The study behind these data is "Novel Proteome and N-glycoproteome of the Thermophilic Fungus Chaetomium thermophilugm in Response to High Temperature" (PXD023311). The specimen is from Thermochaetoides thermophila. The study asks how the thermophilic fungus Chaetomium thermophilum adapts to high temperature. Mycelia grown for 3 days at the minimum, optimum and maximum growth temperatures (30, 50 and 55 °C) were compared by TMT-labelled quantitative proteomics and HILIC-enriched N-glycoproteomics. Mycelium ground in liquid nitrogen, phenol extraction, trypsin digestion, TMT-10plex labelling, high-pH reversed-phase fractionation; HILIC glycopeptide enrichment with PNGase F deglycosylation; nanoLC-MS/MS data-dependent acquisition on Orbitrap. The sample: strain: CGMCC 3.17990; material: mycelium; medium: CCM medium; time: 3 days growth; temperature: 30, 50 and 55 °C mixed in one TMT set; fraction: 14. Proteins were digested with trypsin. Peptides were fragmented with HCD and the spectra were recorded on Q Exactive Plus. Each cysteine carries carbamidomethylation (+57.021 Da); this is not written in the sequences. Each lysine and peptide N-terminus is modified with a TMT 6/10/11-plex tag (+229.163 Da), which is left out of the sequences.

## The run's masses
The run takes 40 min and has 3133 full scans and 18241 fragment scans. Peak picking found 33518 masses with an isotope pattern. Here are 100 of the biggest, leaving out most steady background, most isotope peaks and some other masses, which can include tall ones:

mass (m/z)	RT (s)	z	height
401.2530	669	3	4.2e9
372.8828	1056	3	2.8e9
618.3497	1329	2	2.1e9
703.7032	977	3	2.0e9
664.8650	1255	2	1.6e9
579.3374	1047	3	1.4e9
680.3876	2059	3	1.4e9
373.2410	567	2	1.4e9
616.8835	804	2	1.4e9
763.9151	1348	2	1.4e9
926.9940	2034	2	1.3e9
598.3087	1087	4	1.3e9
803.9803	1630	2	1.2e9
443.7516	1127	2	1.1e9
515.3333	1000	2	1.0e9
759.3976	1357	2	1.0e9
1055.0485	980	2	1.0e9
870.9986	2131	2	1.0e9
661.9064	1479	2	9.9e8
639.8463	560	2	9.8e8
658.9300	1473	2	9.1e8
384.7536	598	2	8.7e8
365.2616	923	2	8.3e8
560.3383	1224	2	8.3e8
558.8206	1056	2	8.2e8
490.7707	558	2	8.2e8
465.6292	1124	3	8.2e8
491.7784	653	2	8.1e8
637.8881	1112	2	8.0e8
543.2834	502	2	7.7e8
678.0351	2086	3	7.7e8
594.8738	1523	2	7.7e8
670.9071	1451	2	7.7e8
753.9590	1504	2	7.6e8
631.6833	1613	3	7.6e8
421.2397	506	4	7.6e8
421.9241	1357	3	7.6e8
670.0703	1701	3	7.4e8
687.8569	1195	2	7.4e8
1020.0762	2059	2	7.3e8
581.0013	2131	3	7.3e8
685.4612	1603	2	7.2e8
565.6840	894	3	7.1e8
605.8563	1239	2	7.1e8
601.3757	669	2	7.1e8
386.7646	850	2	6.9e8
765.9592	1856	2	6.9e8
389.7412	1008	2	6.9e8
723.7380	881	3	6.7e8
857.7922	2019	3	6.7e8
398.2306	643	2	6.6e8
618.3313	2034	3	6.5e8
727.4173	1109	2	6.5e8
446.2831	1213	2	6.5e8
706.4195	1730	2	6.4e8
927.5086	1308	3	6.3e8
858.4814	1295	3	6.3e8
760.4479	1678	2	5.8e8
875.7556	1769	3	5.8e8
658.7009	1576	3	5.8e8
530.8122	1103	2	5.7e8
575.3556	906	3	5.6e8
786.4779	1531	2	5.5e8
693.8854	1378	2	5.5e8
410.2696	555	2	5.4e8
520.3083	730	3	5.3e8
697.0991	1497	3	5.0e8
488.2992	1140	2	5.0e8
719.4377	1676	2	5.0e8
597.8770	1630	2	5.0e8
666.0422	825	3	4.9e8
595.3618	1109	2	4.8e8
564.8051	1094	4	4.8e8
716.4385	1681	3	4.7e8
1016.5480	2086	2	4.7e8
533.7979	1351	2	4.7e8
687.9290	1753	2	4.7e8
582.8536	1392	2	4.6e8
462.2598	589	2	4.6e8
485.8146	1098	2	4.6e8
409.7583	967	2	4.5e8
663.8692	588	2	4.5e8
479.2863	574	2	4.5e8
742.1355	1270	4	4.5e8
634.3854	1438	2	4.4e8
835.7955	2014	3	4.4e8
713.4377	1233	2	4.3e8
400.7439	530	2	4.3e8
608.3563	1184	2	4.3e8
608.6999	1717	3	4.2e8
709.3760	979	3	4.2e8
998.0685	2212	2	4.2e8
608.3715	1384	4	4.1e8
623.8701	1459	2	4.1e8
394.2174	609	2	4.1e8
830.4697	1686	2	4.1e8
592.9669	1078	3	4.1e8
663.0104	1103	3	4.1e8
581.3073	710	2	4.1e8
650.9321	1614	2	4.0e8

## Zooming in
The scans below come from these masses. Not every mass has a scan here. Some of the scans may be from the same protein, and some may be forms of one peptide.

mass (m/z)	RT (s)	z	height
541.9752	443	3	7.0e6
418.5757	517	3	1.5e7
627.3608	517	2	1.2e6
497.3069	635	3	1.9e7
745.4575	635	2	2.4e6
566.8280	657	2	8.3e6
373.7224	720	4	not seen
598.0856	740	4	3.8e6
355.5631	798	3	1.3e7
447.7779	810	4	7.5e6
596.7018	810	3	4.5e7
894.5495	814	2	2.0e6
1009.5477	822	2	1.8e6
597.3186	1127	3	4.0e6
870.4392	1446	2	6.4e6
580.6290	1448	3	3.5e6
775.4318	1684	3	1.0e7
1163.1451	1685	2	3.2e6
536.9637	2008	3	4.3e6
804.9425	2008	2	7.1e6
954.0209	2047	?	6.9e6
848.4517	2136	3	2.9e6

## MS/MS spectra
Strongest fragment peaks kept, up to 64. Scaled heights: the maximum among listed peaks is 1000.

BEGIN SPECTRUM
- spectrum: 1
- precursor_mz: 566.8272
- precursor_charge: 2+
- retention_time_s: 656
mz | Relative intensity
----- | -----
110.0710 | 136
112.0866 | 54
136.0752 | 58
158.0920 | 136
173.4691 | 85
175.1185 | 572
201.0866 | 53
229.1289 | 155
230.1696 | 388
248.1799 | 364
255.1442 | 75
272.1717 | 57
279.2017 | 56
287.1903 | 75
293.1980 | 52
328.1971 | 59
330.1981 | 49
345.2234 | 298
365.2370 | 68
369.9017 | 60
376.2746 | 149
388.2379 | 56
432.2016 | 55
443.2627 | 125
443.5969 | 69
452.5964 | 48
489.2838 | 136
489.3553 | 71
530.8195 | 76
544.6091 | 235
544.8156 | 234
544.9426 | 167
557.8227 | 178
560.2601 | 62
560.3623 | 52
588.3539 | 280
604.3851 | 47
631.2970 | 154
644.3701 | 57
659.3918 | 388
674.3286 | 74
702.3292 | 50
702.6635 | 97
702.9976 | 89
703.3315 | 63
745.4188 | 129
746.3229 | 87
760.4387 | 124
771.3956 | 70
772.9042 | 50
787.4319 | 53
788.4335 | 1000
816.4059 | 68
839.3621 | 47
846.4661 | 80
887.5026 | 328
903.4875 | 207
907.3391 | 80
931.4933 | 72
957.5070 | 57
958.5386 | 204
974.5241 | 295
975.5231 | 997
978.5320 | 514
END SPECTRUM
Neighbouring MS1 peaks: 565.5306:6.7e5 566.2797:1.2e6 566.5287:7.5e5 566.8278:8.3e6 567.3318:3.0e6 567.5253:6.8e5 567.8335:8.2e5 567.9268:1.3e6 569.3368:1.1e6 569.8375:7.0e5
Putative peptide: GTTVAEVAR [very strong, 99%]
From: Putative GTP-binding protein (CTHT_0052700, G0SDR3, Chaetomium thermophilum)
Peaks accounted for:
  175.1185 y1
  345.2234 y3
  644.3701 y6
  745.4188 y7
  846.4661 y8
  287.1903 b1
  388.2379 b2
  489.2838 b3
  588.3539 b4
  659.3918 b5
  788.4335 b6
  887.5026 b7
  958.5386 b8
  158.0920 y1-NH3
  229.1289 y2-NH3
  328.1971 y3-NH3
  560.3623 a4
  760.4387 a6
  557.8227 precursor-H2O^2
  201.0866 AE internal
  112.0866 imm(R-NH3)
  230.1696 tag ion

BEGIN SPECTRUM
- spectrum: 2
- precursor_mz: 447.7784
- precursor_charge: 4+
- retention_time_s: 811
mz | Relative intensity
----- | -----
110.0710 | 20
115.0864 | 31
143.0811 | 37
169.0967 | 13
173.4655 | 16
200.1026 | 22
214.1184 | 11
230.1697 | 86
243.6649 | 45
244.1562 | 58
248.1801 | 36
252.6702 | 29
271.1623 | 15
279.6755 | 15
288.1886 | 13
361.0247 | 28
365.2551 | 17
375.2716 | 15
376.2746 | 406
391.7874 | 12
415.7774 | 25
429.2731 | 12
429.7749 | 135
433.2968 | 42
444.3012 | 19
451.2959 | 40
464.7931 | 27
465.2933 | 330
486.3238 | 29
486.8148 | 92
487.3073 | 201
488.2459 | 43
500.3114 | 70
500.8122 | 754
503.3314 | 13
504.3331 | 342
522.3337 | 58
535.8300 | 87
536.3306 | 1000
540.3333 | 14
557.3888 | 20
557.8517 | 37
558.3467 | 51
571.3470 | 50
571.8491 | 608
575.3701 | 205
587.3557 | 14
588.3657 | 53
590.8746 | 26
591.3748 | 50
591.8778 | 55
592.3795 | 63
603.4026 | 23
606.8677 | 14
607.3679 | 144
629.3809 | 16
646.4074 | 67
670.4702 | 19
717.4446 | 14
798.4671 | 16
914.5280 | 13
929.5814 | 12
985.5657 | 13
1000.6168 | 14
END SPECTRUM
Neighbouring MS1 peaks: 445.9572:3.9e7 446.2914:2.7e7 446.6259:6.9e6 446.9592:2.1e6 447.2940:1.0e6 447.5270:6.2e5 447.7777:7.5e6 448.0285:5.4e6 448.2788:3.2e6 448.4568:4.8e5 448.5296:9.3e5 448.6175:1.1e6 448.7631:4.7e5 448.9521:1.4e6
Putative peptide: KAAEAAAAAAQK [very strong, 99%]
From: Small EDRK-rich factor-like N-terminal domain-containing protein (CTHT_0008440, G0S020, Chaetomium thermophilum)
Peaks accounted for:
  376.2746 y1
  504.3331 y2
  252.6702 y2^2
  575.3701 y3
  288.1886 y3^2
  646.4074 y4
  717.4446 y5
  365.2551 b3^2
  429.7749 b4^2
  929.5814 b5
  465.2933 b5^2
  1000.6168 b6
  500.8122 b6^2
  536.3306 b7^2
  571.8491 b8^2
  607.3679 b9^2
  486.3238 y2-H2O
  487.3073 y2-NH3
  244.1562 y2-NH3^2
  558.3467 y3-NH3
  279.6755 y3-NH3^2
  629.3809 y4-NH3
  115.0864 AA-CO internal
  143.0811 AA internal
  200.1026 AQ internal
  214.1184 AAA internal
  230.1697 tag ion

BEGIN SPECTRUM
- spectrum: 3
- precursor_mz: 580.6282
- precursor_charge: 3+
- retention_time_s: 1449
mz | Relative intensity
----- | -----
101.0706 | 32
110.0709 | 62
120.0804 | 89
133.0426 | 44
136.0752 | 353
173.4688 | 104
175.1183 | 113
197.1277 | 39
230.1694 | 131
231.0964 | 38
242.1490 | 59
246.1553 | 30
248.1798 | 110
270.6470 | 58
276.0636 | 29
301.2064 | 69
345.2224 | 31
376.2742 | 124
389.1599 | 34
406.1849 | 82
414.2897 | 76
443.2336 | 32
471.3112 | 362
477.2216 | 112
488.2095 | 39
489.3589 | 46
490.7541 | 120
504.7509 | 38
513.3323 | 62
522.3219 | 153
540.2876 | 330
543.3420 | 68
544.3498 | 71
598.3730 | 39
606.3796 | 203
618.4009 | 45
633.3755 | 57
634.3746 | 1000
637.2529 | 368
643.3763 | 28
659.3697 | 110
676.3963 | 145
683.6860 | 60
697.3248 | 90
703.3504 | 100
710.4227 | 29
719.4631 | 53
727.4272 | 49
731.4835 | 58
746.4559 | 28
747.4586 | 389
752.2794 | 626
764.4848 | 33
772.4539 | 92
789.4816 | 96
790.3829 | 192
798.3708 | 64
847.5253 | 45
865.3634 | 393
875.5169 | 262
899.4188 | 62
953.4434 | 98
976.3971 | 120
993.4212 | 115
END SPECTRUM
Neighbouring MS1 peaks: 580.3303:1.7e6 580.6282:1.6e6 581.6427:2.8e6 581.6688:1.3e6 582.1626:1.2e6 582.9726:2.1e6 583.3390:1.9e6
Putative peptide: AIGYLQIDCACAR [very strong, 99%]
From: Putative GTP-binding protein (CTHT_0052700, G0SDR3, Chaetomium thermophilum)
Peaks accounted for:
  175.1183 y1
  246.1553 y2
  406.1849 y3
  477.2216 y4
  637.2529 y5
  752.2794 y6
  865.3634 y7
  993.4212 y8
  301.2064 b1
  414.2897 b2
  471.3112 b3
  634.3746 b4
  747.4586 b5
  875.5169 b6
  389.1599 y3-NH3
  976.3971 y8-NH3
  488.2095 y8-H2O^2
  606.3796 a4
  719.4631 a5
  847.5253 a6
  242.1490 LQ internal
  276.0636 DC internal
  101.0706 imm(Q)
  133.0426 imm(C(cam))
  136.0752 imm(Y)
  230.1694 tag ion

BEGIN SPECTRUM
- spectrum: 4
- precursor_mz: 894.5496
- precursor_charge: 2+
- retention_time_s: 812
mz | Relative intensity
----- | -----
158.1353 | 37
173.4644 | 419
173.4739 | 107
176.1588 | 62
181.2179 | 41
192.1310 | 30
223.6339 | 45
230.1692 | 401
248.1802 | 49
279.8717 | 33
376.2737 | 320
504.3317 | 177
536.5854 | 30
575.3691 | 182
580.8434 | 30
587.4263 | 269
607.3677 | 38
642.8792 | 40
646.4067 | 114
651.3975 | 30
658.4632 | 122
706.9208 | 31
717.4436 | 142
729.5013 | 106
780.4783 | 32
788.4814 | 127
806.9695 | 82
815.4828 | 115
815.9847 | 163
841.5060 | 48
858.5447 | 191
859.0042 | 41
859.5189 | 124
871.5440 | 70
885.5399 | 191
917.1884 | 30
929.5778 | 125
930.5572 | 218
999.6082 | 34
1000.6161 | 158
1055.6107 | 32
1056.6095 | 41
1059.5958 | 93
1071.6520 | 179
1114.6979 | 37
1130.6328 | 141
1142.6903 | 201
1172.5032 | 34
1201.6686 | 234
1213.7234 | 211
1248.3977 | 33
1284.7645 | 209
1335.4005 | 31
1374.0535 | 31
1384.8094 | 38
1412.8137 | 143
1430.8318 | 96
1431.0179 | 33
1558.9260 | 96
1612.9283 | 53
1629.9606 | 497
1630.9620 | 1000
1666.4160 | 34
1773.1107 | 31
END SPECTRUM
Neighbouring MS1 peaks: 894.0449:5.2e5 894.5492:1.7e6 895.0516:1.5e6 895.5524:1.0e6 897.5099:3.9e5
The same neutral mass as scan 2, at another charge and at about the same time. Shared peaks include that scan's b5, b6, b9^2, y1, y2, y3, y4 and y5.
Putative peptide: KAAEAAAAAAQK [very strong, 99%]
From: Small EDRK-rich factor-like N-terminal domain-containing protein (CTHT_0008440, G0S020, Chaetomium thermophilum)
Peaks accounted for:
  376.2737 y1
  504.3317 y2
  575.3691 y3
  646.4067 y4
  717.4436 y5
  788.4814 y6
  859.5189 y7
  930.5572 y8
  1059.5958 y9
  1130.6328 y10
  1201.6686 y11
  587.4263 b1
  658.4632 b2
  729.5013 b3
  858.5447 b4
  929.5778 b5
  1000.6161 b6
  1071.6520 b7
  1142.6903 b8
  1213.7234 b9
  607.3677 b9^2
  1284.7645 b10
  642.8792 b10^2
  1412.8137 b11
  706.9208 b11^2
  1114.6979 a8
  885.5399 precursor-H2O^2
  230.1692 tag ion

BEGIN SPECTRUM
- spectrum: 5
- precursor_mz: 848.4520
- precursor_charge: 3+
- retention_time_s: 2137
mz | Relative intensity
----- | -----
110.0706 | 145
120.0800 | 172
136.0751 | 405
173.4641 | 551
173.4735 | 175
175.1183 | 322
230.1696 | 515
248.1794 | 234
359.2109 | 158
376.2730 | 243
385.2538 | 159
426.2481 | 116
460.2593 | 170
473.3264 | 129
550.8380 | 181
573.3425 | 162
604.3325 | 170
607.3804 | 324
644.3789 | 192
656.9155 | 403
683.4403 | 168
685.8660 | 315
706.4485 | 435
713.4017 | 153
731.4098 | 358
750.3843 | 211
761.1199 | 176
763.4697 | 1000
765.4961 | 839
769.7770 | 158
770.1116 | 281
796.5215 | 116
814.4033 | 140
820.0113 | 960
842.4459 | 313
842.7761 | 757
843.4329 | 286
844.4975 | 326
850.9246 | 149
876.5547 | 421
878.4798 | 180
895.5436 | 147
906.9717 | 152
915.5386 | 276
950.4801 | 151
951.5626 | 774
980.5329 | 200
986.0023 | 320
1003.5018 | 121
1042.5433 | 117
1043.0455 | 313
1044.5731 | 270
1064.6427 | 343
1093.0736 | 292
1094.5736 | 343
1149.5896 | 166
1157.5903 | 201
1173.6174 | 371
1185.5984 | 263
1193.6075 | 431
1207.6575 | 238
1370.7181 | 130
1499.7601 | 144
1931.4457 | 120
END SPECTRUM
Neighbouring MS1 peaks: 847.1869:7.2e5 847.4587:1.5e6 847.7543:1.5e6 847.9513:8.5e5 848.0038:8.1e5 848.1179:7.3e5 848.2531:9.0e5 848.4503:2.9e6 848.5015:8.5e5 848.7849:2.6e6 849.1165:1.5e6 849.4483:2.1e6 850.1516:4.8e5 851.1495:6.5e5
Putative peptide: unknown

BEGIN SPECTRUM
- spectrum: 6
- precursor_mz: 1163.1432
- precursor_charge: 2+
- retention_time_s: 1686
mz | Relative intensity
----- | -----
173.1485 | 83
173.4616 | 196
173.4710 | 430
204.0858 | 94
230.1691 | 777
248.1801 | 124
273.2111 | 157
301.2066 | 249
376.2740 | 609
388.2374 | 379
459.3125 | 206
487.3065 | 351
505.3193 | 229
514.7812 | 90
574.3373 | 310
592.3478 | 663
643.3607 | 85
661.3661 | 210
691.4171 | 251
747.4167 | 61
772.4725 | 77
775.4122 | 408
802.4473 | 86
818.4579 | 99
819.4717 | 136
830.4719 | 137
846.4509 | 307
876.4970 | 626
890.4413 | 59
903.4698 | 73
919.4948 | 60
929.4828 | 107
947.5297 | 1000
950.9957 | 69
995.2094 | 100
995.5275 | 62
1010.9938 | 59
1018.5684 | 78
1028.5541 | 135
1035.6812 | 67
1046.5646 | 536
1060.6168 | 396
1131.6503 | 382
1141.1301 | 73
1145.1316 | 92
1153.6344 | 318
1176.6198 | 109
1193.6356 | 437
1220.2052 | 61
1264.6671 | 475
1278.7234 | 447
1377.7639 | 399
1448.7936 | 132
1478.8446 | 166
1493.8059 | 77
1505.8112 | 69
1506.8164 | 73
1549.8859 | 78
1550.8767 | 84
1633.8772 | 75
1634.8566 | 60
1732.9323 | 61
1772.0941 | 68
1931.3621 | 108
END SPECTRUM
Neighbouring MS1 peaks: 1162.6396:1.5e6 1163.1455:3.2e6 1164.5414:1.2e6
Putative peptide: ASVSSNATVFAIAGQVSEK via the M+1 peak [very strong, 99%]
From: Xaa-Pro aminopeptidase (CTHT_0021370, G0S3I4, Chaetomium thermophilum)
Peaks accounted for:
  376.2740 y1
  505.3193 y2
  592.3478 y3
  691.4171 y4
  819.4717 y5
  876.4970 y6
  947.5297 y7
  1060.6168 y8
  1131.6503 y9
  1278.7234 y10
  1478.8446 y12
  1549.8859 y13
  919.4948 y16^2
  301.2066 b1
  388.2374 b2
  487.3065 b3
  574.3373 b4
  661.3661 b5
  775.4122 b6
  846.4509 b7
  1046.5646 b9
  1193.6356 b10
  1264.6671 b11
  1377.7639 b12
  1448.7936 b13
  1505.8112 b14
  1633.8772 b15
  1732.9323 b16
  802.4473 y5-NH3
  643.3607 b5-H2O
  929.4828 b8-H2O
  1028.5541 b9-H2O
  1176.6198 b10-NH3
  273.2111 a1
  459.3125 a3
  747.4167 a6
  818.4579 a7
  1018.5684 a9
  1153.6344 precursor-H2O^2
  230.1691 tag ion
  1506.8164 b14 13C
  1550.8767 y13 13C

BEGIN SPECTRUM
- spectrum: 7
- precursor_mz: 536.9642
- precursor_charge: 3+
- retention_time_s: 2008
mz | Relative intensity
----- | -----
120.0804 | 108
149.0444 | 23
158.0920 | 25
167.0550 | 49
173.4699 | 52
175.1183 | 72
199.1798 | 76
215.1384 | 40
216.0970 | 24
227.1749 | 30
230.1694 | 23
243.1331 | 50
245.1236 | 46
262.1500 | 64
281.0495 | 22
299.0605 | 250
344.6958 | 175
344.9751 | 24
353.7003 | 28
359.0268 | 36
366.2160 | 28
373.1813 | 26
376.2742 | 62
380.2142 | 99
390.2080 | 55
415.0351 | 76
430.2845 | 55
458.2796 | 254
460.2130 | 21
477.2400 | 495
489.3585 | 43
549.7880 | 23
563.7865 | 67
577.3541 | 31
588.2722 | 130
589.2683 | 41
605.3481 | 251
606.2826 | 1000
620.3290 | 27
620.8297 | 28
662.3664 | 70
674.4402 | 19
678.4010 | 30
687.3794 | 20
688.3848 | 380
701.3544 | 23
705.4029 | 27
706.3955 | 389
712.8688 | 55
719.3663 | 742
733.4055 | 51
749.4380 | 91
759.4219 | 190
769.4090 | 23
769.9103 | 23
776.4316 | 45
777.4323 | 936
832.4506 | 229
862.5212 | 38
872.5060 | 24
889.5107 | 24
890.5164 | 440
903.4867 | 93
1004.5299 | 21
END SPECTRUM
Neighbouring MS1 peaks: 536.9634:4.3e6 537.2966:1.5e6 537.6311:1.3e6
Putative peptide: DIFTALIESQSR [very strong, 99%]
From: Ubiquitin carboxyl-terminal hydrolase (CTHT_0056860, G0SCD8, Chaetomium thermophilum)
Peaks accounted for:
  175.1183 y1
  262.1500 y2
  390.2080 y3
  477.2400 y4
  606.2826 y5
  719.3663 y6
  832.4506 y7
  903.4867 y8
  1004.5299 y9
  458.2796 b2
  605.3481 b3
  706.3955 b4
  777.4323 b5
  890.5164 b6
  158.0920 y1-NH3
  245.1236 y2-NH3
  373.1813 y3-NH3
  460.2130 y4-NH3
  588.2722 y5-H2O
  701.3544 y6-H2O
  688.3848 b4-H2O
  759.4219 b5-H2O
  872.5060 b6-H2O
  430.2845 a2
  577.3541 a3
  678.4010 a4
  749.4380 a5
  862.5212 a6
  199.1798 LI-CO internal
  215.1384 IE-CO internal
  216.0970 SQ internal
  227.1749 LI internal
  243.1331 IE internal
  120.0804 imm(F)
  230.1694 tag ion

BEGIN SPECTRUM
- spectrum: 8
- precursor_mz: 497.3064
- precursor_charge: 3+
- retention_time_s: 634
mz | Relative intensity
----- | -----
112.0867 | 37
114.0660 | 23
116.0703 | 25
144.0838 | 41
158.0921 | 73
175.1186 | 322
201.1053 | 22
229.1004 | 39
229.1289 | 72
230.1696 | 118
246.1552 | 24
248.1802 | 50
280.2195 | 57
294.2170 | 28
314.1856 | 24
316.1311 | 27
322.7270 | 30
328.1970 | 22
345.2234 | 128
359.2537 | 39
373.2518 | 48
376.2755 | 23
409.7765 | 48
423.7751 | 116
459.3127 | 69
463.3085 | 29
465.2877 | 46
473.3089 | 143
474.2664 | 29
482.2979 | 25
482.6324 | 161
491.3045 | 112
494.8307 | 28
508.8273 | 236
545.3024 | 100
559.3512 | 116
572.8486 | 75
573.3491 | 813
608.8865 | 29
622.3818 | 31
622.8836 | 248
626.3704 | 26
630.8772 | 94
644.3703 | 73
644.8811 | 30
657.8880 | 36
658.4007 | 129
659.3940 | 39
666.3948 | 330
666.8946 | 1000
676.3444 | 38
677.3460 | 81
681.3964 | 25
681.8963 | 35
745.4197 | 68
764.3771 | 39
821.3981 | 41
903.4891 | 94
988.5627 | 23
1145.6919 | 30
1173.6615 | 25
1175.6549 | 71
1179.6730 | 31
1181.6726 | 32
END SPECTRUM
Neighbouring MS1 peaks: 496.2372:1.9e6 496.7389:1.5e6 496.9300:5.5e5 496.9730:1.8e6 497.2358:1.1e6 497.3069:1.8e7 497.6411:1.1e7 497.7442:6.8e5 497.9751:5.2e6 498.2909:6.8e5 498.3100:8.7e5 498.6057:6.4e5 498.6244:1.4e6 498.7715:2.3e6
Compared with scan 1, the neutral mass is about 357.26 Da heavier. Shared peaks include scan 1's y1, y3, y6 and y7. Moved by the same mass: scan 1's b6 to 1145.6919 (b7 here).
Putative peptide: KGTTVAEVAR [very strong, 99%]
From: Putative GTP-binding protein (CTHT_0052700, G0SDR3, Chaetomium thermophilum)
Peaks accounted for:
  175.1186 y1
  246.1552 y2
  345.2234 y3
  474.2664 y4
  545.3024 y5
  644.3703 y6
  745.4197 y7
  903.4891 y9
  294.2170 b1^2
  322.7270 b2^2
  373.2518 b3^2
  423.7751 b4^2
  473.3089 b5^2
  508.8273 b6^2
  1145.6919 b7
  573.3491 b7^2
  622.8836 b8^2
  658.4007 b9^2
  158.0921 y1-NH3
  229.1289 y2-NH3
  328.1970 y3-NH3
  491.3045 precursor-H2O^3
  112.0867 imm(R-NH3)
  230.1696 tag ion

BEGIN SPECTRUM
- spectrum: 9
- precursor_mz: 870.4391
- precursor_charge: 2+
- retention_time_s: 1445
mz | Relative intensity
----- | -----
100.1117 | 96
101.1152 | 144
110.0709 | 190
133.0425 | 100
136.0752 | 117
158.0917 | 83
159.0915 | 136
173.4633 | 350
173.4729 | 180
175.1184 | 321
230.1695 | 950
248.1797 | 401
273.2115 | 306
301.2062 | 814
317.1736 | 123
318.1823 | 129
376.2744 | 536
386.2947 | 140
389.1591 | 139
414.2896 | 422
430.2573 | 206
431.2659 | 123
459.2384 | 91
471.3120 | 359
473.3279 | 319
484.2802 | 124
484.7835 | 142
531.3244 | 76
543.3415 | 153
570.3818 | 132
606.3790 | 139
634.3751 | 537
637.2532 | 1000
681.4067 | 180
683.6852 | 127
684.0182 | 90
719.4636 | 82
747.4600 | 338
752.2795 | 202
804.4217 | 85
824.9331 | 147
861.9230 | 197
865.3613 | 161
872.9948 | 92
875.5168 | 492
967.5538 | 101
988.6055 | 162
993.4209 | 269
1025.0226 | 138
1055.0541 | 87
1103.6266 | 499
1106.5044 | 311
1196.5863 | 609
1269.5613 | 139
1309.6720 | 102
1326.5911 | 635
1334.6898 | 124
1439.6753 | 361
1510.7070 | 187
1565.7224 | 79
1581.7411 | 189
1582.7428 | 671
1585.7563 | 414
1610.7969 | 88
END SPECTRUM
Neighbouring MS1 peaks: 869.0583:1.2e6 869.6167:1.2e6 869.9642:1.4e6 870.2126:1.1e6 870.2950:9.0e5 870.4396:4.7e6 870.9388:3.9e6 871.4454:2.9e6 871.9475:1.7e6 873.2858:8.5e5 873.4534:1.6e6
The same neutral mass as scan 3, in a different charge state and at about the same time. Recurring here: that scan's b4, b5, b6, y1, y5, y6, y7 and y8.
Putative peptide: AIGYLQIDCACAR [very strong, 99%]
From: Putative GTP-binding protein (CTHT_0052700, G0SDR3, Chaetomium thermophilum)
Peaks accounted for:
  175.1184 y1
  637.2532 y5
  752.2795 y6
  865.3613 y7
  993.4209 y8
  1106.5044 y9
  1269.5613 y10
  1326.5911 y11
  1439.6753 y12
  301.2062 b1
  414.2896 b2
  471.3120 b3
  634.3751 b4
  747.4600 b5
  875.5168 b6
  988.6055 b7
  1103.6266 b8
  1334.6898 b10
  158.0917 y1-NH3
  389.1591 y3-NH3
  273.2115 a1
  386.2947 a2
  606.3790 a4
  719.4636 a5
  861.9230 precursor-NH3^2
  133.0425 imm(C(cam))
  136.0752 imm(Y)
  230.1695 tag ion

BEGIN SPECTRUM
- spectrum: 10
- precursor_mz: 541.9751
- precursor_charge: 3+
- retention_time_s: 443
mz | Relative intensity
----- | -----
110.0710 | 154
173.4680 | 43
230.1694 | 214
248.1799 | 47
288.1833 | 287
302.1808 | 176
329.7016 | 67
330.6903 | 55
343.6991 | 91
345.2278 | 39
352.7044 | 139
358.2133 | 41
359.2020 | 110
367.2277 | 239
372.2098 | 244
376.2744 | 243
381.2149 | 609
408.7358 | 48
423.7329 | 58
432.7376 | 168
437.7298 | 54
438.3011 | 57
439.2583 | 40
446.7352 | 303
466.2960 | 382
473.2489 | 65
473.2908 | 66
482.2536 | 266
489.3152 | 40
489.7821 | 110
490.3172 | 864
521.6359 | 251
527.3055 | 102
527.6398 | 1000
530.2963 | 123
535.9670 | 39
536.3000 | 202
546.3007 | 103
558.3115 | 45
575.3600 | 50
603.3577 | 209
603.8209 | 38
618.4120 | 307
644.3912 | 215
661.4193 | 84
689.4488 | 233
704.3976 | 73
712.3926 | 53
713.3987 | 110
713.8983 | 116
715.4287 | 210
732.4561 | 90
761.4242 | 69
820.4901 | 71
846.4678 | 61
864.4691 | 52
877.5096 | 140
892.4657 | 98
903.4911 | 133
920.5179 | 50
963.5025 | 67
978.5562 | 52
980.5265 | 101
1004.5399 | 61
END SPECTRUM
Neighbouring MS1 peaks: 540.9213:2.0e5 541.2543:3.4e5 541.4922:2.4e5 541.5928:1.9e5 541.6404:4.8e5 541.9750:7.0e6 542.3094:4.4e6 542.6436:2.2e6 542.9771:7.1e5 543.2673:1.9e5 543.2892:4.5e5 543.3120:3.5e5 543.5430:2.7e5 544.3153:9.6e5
Putative peptide: ITEATM(ox)AKER [very weak, 35%]
From: ATP-dependent RNA helicase-like protein (CTHT_0040930, G0SA42, Chaetomium thermophilum), if the peptide is right
Peaks accounted for:
  661.4193 y3
  732.4561 y4
  892.4657 b6
  963.5025 b7
  715.4287 y4-NH3
  864.4691 a6
  535.9670 precursor-H2O^3
  536.3000 precursor-NH3^3
  230.1694 tag ion

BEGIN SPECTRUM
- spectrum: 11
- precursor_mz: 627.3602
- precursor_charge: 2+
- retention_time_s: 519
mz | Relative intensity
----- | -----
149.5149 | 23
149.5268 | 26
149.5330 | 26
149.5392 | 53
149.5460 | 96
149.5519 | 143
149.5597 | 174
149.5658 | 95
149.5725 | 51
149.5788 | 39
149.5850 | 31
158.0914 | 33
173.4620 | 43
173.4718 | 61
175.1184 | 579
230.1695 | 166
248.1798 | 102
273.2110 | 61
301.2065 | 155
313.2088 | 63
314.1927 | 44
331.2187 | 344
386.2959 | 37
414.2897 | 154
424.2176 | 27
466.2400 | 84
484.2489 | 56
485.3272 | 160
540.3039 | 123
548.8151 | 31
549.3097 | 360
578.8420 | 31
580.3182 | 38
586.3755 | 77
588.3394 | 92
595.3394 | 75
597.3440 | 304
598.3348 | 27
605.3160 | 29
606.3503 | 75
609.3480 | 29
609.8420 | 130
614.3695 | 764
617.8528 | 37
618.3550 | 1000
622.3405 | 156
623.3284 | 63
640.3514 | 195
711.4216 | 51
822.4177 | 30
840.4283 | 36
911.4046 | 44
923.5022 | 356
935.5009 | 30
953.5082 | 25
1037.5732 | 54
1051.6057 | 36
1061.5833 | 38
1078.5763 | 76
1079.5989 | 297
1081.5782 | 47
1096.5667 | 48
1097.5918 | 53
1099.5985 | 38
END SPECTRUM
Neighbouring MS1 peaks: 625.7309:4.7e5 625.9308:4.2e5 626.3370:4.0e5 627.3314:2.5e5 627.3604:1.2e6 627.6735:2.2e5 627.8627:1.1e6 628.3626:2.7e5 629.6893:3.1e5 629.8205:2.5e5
Putative peptide: AIAEPPDRR [very strong, 99%]
From: Putative phosphoinositide binding protein (CTHT_0022160, G0S411, Chaetomium thermophilum)
Peaks accounted for:
  175.1184 y1
  331.2187 y2
  640.3514 y5
  840.4283 y7
  953.5082 y8
  301.2065 b1
  414.2897 b2
  485.3272 b3
  614.3695 b4
  711.4216 b5
  923.5022 b7
  1079.5989 b8
  540.3039 b8^2
  158.0914 y1-NH3
  313.2088 y2-H2O
  314.1927 y2-NH3
  622.3405 y5-H2O
  623.3284 y5-NH3
  822.4177 y7-H2O
  935.5009 y8-H2O
  1061.5833 b8-H2O
  273.2110 a1
  386.2959 a2
  586.3755 a4
  1051.6057 a8
  618.3550 precursor-H2O^2
  466.2400 PPDR internal
  230.1695 tag ion

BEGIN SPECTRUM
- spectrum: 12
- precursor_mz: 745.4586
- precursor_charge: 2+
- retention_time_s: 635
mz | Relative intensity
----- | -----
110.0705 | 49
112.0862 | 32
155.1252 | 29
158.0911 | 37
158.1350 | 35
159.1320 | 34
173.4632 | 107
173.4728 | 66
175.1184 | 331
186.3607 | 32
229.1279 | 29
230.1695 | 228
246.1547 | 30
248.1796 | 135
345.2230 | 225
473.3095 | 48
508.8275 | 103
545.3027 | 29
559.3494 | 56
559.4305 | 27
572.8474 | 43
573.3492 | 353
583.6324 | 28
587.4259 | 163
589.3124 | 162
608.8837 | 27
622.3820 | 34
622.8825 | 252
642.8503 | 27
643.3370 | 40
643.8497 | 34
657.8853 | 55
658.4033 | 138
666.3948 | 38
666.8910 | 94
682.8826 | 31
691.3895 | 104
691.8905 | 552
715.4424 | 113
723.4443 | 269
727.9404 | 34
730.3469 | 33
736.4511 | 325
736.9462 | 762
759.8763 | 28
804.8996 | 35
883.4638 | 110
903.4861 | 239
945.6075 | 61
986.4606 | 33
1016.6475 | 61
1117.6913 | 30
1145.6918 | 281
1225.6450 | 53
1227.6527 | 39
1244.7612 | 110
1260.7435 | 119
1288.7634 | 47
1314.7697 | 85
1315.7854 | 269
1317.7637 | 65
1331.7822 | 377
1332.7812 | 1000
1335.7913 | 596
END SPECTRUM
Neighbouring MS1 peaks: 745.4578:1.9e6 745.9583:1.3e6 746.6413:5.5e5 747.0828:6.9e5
Same neutral mass as scan 8, at another charge and at about the same time. The peaks in common include that scan's b7^2, b8^2, b9^2, y1, y2, y3, y5 and y9.
Putative peptide: KGTTVAEVAR [very strong, 99%]
From: Putative GTP-binding protein (CTHT_0052700, G0SDR3, Chaetomium thermophilum)
Peaks accounted for:
  175.1184 y1
  246.1547 y2
  345.2230 y3
  545.3027 y5
  903.4861 y9
  587.4259 b1
  945.6075 b5
  473.3095 b5^2
  1016.6475 b6
  508.8275 b6^2
  1145.6918 b7
  573.3492 b7^2
  1244.7612 b8
  622.8825 b8^2
  1315.7854 b9
  658.4033 b9^2
  158.0911 y1-NH3
  229.1279 y2-NH3
  559.4305 a1
  1117.6913 a7
  736.4511 precursor-H2O^2
  736.9462 precursor-NH3^2
  112.0862 imm(R-NH3)
  230.1695 tag ion

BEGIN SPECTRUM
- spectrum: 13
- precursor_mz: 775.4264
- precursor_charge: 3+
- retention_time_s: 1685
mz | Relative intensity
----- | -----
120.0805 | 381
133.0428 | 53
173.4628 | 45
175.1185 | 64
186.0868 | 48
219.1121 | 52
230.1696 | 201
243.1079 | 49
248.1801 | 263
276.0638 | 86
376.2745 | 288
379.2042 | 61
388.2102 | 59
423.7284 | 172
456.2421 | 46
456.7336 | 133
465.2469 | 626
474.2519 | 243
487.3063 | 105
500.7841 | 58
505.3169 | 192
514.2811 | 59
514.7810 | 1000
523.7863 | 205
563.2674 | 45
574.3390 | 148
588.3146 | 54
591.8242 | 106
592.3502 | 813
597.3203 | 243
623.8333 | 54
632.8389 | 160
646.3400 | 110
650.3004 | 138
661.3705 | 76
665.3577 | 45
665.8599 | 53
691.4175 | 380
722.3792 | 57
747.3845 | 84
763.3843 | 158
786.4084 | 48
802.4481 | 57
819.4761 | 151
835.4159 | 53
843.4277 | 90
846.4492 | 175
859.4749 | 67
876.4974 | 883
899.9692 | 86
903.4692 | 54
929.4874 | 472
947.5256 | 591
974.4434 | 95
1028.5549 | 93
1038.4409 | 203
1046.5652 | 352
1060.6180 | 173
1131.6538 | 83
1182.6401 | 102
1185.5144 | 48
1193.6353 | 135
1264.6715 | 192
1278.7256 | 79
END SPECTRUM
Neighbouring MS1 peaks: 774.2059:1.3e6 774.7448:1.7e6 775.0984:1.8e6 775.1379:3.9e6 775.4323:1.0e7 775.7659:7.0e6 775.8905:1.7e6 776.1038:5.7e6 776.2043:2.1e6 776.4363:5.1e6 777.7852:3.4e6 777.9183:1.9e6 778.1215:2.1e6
Putative peptide: ASVSSNATVFAIAGQVSEK [strong, 90%]
From: Xaa-Pro aminopeptidase (CTHT_0021370, G0S3I4, Chaetomium thermophilum)
Peaks accounted for:
  376.2745 y1
  505.3169 y2
  592.3502 y3
  691.4175 y4
  819.4761 y5
  876.4974 y6
  947.5256 y7
  1060.6180 y8
  1131.6538 y9
  1278.7256 y10
  487.3063 b3
  574.3390 b4
  661.3705 b5
  846.4492 b7
  1046.5652 b9
  1193.6353 b10
  1264.6715 b11
  802.4481 y5-NH3
  859.4749 y6-NH3
  929.4874 b8-H2O
  1028.5549 b9-H2O
  186.0868 NA internal
  219.1121 FA internal
  120.0805 imm(F)
  230.1696 tag ion

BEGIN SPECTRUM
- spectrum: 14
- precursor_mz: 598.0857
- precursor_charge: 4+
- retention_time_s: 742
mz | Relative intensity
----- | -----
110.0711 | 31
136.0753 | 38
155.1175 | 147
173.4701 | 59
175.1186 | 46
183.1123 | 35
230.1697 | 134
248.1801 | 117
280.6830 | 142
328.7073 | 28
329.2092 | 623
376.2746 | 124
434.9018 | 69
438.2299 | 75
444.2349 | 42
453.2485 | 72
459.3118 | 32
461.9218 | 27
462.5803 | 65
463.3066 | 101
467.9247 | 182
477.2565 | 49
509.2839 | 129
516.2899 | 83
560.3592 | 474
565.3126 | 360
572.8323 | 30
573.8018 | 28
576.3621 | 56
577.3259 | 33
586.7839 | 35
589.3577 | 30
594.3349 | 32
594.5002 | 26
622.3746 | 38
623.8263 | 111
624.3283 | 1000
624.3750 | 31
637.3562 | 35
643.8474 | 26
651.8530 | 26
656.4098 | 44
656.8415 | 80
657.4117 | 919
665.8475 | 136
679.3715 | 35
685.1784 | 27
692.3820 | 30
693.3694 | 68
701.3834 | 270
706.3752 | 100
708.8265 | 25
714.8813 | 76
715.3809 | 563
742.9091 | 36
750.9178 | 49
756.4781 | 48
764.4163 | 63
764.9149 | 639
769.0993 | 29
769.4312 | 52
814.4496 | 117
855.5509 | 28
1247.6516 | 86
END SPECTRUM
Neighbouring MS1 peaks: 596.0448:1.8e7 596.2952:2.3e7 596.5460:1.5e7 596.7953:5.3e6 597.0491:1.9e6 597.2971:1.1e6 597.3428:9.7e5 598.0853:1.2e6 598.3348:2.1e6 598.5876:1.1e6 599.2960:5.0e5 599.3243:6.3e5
Putative peptide: no reliable match

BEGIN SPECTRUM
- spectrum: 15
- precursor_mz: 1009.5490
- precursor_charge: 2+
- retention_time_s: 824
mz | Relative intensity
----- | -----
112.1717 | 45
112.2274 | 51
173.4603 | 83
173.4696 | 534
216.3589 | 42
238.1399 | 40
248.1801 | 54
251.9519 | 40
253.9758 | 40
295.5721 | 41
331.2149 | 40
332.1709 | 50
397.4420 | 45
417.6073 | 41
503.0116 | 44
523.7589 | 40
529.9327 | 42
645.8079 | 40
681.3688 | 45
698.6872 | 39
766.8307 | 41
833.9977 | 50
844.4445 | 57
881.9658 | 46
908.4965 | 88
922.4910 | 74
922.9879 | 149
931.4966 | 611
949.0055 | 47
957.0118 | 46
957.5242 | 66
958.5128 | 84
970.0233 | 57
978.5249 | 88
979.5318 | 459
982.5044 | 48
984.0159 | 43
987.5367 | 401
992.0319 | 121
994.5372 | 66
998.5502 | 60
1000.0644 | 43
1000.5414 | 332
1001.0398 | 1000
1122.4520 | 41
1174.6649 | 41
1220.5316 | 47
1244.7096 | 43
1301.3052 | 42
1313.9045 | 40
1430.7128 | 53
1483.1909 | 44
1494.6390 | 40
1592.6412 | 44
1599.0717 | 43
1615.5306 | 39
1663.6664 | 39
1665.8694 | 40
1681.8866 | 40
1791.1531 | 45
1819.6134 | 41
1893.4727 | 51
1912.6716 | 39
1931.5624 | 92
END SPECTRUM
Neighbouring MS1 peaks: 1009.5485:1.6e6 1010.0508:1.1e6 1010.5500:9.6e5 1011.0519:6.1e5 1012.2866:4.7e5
Putative peptide: none found

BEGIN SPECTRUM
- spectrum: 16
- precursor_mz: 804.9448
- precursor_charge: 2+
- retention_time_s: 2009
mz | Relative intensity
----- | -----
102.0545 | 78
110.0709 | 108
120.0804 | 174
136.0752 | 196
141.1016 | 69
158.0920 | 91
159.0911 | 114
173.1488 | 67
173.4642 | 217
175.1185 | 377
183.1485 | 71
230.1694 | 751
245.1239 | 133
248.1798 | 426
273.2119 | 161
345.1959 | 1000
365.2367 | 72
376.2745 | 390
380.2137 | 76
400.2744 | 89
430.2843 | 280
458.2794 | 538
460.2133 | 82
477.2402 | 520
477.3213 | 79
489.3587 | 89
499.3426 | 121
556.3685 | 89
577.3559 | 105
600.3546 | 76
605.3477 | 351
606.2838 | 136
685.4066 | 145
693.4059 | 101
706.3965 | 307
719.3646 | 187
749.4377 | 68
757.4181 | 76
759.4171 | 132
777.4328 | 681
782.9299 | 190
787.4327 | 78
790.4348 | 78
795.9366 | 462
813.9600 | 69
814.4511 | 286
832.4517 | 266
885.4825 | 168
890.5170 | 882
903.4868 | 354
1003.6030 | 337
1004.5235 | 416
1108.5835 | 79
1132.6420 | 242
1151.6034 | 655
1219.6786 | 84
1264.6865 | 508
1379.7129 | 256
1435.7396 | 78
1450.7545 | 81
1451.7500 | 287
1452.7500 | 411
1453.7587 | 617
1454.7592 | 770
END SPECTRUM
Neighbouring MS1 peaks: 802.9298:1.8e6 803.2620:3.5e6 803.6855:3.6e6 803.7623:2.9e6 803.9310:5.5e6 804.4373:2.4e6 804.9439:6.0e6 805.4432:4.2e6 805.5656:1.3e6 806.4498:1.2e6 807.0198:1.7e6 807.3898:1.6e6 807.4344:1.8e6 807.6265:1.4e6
Same neutral mass as scan 7, at another charge and at about the same time. Shared peaks include that scan's b5, b6, y1, y4, y5, y6, y7 and y8.
Putative peptide: DIFTALIESQSR [very strong, 99%]
From: Ubiquitin carboxyl-terminal hydrolase (CTHT_0056860, G0SCD8, Chaetomium thermophilum)
Peaks accounted for:
  175.1185 y1
  477.2402 y4
  606.2838 y5
  719.3646 y6
  832.4517 y7
  903.4868 y8
  1151.6034 y10
  1264.6865 y11
  345.1959 b1
  458.2794 b2
  605.3477 b3
  706.3965 b4
  777.4328 b5
  890.5170 b6
  1003.6030 b7
  1132.6420 b8
  1219.6786 b9
  158.0920 y1-NH3
  245.1239 y2-NH3
  460.2133 y4-NH3
  885.4825 y8-H2O
  759.4171 b5-H2O
  430.2843 a2
  577.3559 a3
  749.4377 a5
  795.9366 precursor-H2O^2
  102.0545 imm(E)
  120.0804 imm(F)
  230.1694 tag ion

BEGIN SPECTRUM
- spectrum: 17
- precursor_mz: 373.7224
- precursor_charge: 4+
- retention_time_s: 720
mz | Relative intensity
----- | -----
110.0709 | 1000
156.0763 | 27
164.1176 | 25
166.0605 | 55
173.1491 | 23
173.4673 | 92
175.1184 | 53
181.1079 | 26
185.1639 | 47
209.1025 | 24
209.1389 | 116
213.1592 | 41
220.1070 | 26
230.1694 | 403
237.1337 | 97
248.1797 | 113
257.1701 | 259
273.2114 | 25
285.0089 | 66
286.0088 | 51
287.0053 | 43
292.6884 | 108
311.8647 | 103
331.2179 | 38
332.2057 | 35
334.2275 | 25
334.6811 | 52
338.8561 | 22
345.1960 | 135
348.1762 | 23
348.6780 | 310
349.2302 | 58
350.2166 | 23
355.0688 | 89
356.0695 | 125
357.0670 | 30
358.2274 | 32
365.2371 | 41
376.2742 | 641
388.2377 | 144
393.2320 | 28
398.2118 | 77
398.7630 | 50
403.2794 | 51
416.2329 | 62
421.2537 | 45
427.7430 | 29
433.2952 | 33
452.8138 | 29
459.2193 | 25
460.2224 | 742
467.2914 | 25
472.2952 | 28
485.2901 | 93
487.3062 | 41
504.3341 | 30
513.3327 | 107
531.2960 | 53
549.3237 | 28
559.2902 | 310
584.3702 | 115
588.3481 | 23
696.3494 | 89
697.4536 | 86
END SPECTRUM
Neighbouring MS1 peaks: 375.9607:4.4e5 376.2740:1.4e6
Putative peptide: DDVHVLAHK [very strong, 99%]
From: Xaa-Pro aminopeptidase (CTHT_0021370, G0S3I4, Chaetomium thermophilum)
Peaks accounted for:
  376.2742 y1
  513.3327 y2
  257.1701 y2^2
  584.3702 y3
  292.6884 y3^2
  697.4536 y4
  349.2302 y4^2
  398.7630 y5^2
  467.2914 y6^2
  311.8647 y6^3
  345.1960 b1
  460.2224 b2
  559.2902 b3
  696.3494 b4
  348.6780 b4^2
  398.2118 b5^2
  531.2960 a3
  181.1079 AH-CO internal
  185.1639 VL-CO internal
  209.1025 AH internal
  209.1389 VH-CO internal
  213.1592 VL internal
  237.1337 VH internal
  350.2166 HVL internal
  421.2537 HVLA internal
  110.0709 imm(H)
  230.1694 tag ion

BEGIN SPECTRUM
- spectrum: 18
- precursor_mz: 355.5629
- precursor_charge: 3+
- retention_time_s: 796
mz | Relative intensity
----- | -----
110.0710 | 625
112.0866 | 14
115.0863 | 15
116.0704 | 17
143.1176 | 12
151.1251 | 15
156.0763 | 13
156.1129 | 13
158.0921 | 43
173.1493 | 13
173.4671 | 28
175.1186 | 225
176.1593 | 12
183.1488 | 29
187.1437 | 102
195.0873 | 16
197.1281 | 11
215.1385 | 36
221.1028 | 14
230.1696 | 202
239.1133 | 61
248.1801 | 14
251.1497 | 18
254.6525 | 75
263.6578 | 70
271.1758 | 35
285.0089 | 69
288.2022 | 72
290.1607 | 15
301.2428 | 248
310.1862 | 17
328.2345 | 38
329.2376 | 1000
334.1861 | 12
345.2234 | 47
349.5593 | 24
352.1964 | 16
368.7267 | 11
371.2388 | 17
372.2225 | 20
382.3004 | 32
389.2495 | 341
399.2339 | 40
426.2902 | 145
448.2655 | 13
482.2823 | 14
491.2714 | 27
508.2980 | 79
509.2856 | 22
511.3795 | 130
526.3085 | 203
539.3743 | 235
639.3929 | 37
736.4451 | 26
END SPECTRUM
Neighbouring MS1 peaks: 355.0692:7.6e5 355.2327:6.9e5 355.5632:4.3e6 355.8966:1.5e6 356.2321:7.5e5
Putative peptide: no peptide assigned

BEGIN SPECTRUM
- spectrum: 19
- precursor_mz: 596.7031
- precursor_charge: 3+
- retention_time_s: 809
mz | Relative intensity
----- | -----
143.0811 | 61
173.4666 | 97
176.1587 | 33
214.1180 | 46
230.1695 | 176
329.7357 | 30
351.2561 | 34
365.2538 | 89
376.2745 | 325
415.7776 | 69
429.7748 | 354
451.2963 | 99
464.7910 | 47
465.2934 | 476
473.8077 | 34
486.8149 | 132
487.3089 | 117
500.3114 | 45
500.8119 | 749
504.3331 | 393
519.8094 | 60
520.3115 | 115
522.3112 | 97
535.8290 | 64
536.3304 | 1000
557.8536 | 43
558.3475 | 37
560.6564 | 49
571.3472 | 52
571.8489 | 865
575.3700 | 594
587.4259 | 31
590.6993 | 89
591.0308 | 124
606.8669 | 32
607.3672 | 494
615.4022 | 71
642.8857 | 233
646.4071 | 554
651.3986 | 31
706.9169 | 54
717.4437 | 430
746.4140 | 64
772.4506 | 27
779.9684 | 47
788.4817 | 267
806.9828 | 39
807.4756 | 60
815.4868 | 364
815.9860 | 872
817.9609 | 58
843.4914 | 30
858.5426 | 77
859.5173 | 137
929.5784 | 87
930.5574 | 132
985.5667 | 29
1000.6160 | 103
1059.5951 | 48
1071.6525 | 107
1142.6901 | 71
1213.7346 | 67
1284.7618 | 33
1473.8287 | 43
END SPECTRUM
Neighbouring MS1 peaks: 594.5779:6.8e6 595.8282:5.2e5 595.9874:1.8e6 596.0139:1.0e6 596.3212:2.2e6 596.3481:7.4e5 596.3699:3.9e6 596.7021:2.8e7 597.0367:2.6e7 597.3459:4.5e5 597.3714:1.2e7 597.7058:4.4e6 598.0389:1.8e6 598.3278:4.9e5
Same neutral mass as scan 4, in a different charge state and at about the same time. Shared peaks include scan 4's y2, y3, y4, y5, y6, y7, y8 and y9.
Putative peptide: KAAEAAAAAAQK [very strong, 99%]
From: Small EDRK-rich factor-like N-terminal domain-containing protein (CTHT_0008440, G0S020, Chaetomium thermophilum)
Peaks accounted for:
  376.2745 y1
  504.3331 y2
  575.3700 y3
  646.4071 y4
  717.4437 y5
  788.4817 y6
  859.5173 y7
  930.5574 y8
  1059.5951 y9
  587.4259 b1
  329.7357 b2^2
  365.2538 b3^2
  858.5426 b4
  429.7748 b4^2
  929.5784 b5
  465.2934 b5^2
  1000.6160 b6
  500.8119 b6^2
  1071.6525 b7
  536.3304 b7^2
  1142.6901 b8
  571.8489 b8^2
  1213.7346 b9
  607.3672 b9^2
  1284.7618 b10
  642.8857 b10^2
  706.9169 b11^2
  487.3089 y2-NH3
  558.3475 y3-NH3
  590.6993 precursor-H2O^3
  591.0308 precursor-NH3^3
  143.0811 AA internal
  214.1180 AAA internal
  230.1695 tag ion

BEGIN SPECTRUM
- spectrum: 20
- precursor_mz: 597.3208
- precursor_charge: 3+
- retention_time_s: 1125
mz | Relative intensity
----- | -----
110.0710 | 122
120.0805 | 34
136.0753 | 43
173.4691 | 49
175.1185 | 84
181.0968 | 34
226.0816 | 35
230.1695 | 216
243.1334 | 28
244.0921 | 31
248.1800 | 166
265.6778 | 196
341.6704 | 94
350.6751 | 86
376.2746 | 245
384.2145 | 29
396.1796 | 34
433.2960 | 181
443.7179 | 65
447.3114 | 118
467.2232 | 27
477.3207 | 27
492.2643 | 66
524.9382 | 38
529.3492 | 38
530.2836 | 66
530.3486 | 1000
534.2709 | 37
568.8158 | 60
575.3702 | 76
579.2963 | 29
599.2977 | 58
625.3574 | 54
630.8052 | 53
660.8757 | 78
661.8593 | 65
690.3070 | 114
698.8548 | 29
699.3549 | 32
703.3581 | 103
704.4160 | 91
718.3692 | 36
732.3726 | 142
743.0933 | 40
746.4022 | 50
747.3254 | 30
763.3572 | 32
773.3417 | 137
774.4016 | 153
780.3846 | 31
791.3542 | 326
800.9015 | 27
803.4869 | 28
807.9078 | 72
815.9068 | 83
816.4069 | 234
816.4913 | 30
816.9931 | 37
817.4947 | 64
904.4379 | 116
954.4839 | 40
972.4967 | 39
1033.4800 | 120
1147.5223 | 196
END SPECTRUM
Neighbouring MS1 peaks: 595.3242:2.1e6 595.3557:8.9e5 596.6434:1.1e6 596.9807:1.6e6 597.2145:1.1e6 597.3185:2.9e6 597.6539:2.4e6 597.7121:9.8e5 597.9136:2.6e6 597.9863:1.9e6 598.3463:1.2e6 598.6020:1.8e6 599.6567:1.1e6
Putative peptide: DAGGCTLENIPGK [very strong, 99%]
From: Tyrosine specific protein phosphatases domain-containing protein (CTHT_0011380, G0S0V5, Chaetomium thermophilum)
Peaks accounted for:
  376.2746 y1
  433.2960 y2
  530.3486 y3
  265.6778 y3^2
  690.3070 b5
  791.3542 b6
  904.4379 b7
  1033.4800 b8
  1147.5223 b9
  773.3417 b6-H2O
  763.3572 a6
  226.0816 EN-H2O internal
  243.1334 LE internal
  244.0921 EN internal
  230.1695 tag ion

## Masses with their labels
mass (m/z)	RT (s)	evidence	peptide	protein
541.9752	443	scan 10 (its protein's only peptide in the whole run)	ITEATM(ox)AKER (only a guess)	ATP-dependent RNA helicase-like protein (G0SA42), if the peptide is right (rests on one peptide)
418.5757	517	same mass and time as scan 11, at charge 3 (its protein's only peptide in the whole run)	AIAEPPDRR	Putative phosphoinositide binding protein (G0S411) (rests on one peptide)
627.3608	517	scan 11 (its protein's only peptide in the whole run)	AIAEPPDRR	Putative phosphoinositide binding protein (G0S411) (rests on one peptide)
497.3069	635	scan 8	KGTTVAEVAR	Putative GTP-binding protein (G0SDR3)
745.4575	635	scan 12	KGTTVAEVAR	Putative GTP-binding protein (G0SDR3)
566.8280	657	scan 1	GTTVAEVAR	Putative GTP-binding protein (G0SDR3)
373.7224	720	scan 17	DDVHVLAHK	Xaa-Pro aminopeptidase (G0S3I4)
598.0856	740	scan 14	unlabelled	-
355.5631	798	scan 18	unlabelled	-
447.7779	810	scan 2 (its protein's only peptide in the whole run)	KAAEAAAAAAQK	Small EDRK-rich factor-like N-terminal domain-containing protein (G0S020) (rests on one peptide)
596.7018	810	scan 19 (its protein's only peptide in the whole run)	KAAEAAAAAAQK	Small EDRK-rich factor-like N-terminal domain-containing protein (G0S020) (rests on one peptide)
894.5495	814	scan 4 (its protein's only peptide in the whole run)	KAAEAAAAAAQK	Small EDRK-rich factor-like N-terminal domain-containing protein (G0S020) (rests on one peptide)
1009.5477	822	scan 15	unlabelled	-
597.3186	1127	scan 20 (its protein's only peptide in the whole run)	DAGGCTLENIPGK	Tyrosine specific protein phosphatases domain-containing protein (G0S0V5) (rests on one peptide)
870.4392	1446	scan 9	AIGYLQIDCACAR	Putative GTP-binding protein (G0SDR3)
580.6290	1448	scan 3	AIGYLQIDCACAR	Putative GTP-binding protein (G0SDR3)
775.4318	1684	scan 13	ASVSSNATVFAIAGQVSEK	Xaa-Pro aminopeptidase (G0S3I4)
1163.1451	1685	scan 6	ASVSSNATVFAIAGQVSEK via the M+1 peak	Xaa-Pro aminopeptidase (G0S3I4)
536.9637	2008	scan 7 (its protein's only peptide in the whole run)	DIFTALIESQSR	Ubiquitin carboxyl-terminal hydrolase (G0SCD8) (rests on one peptide)
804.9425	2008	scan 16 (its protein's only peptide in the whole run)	DIFTALIESQSR	Ubiquitin carboxyl-terminal hydrolase (G0SCD8) (rests on one peptide)
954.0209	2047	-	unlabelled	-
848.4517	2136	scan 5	unlabelled	-

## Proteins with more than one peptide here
- Scans 1, 3, 8, 9 and 12: 3 peptides of Putative GTP-binding protein (CTHT_0052700, G0SDR3, Chaetomium thermophilum). These scans cover residues 44-56 and 369-378 of its 417 residues.
- Scans 6, 13 and 17: 2 peptides of Xaa-Pro aminopeptidase (CTHT_0021370, G0S3I4, Chaetomium thermophilum). These scans cover residues 135-153 and 313-321 of its 466 residues.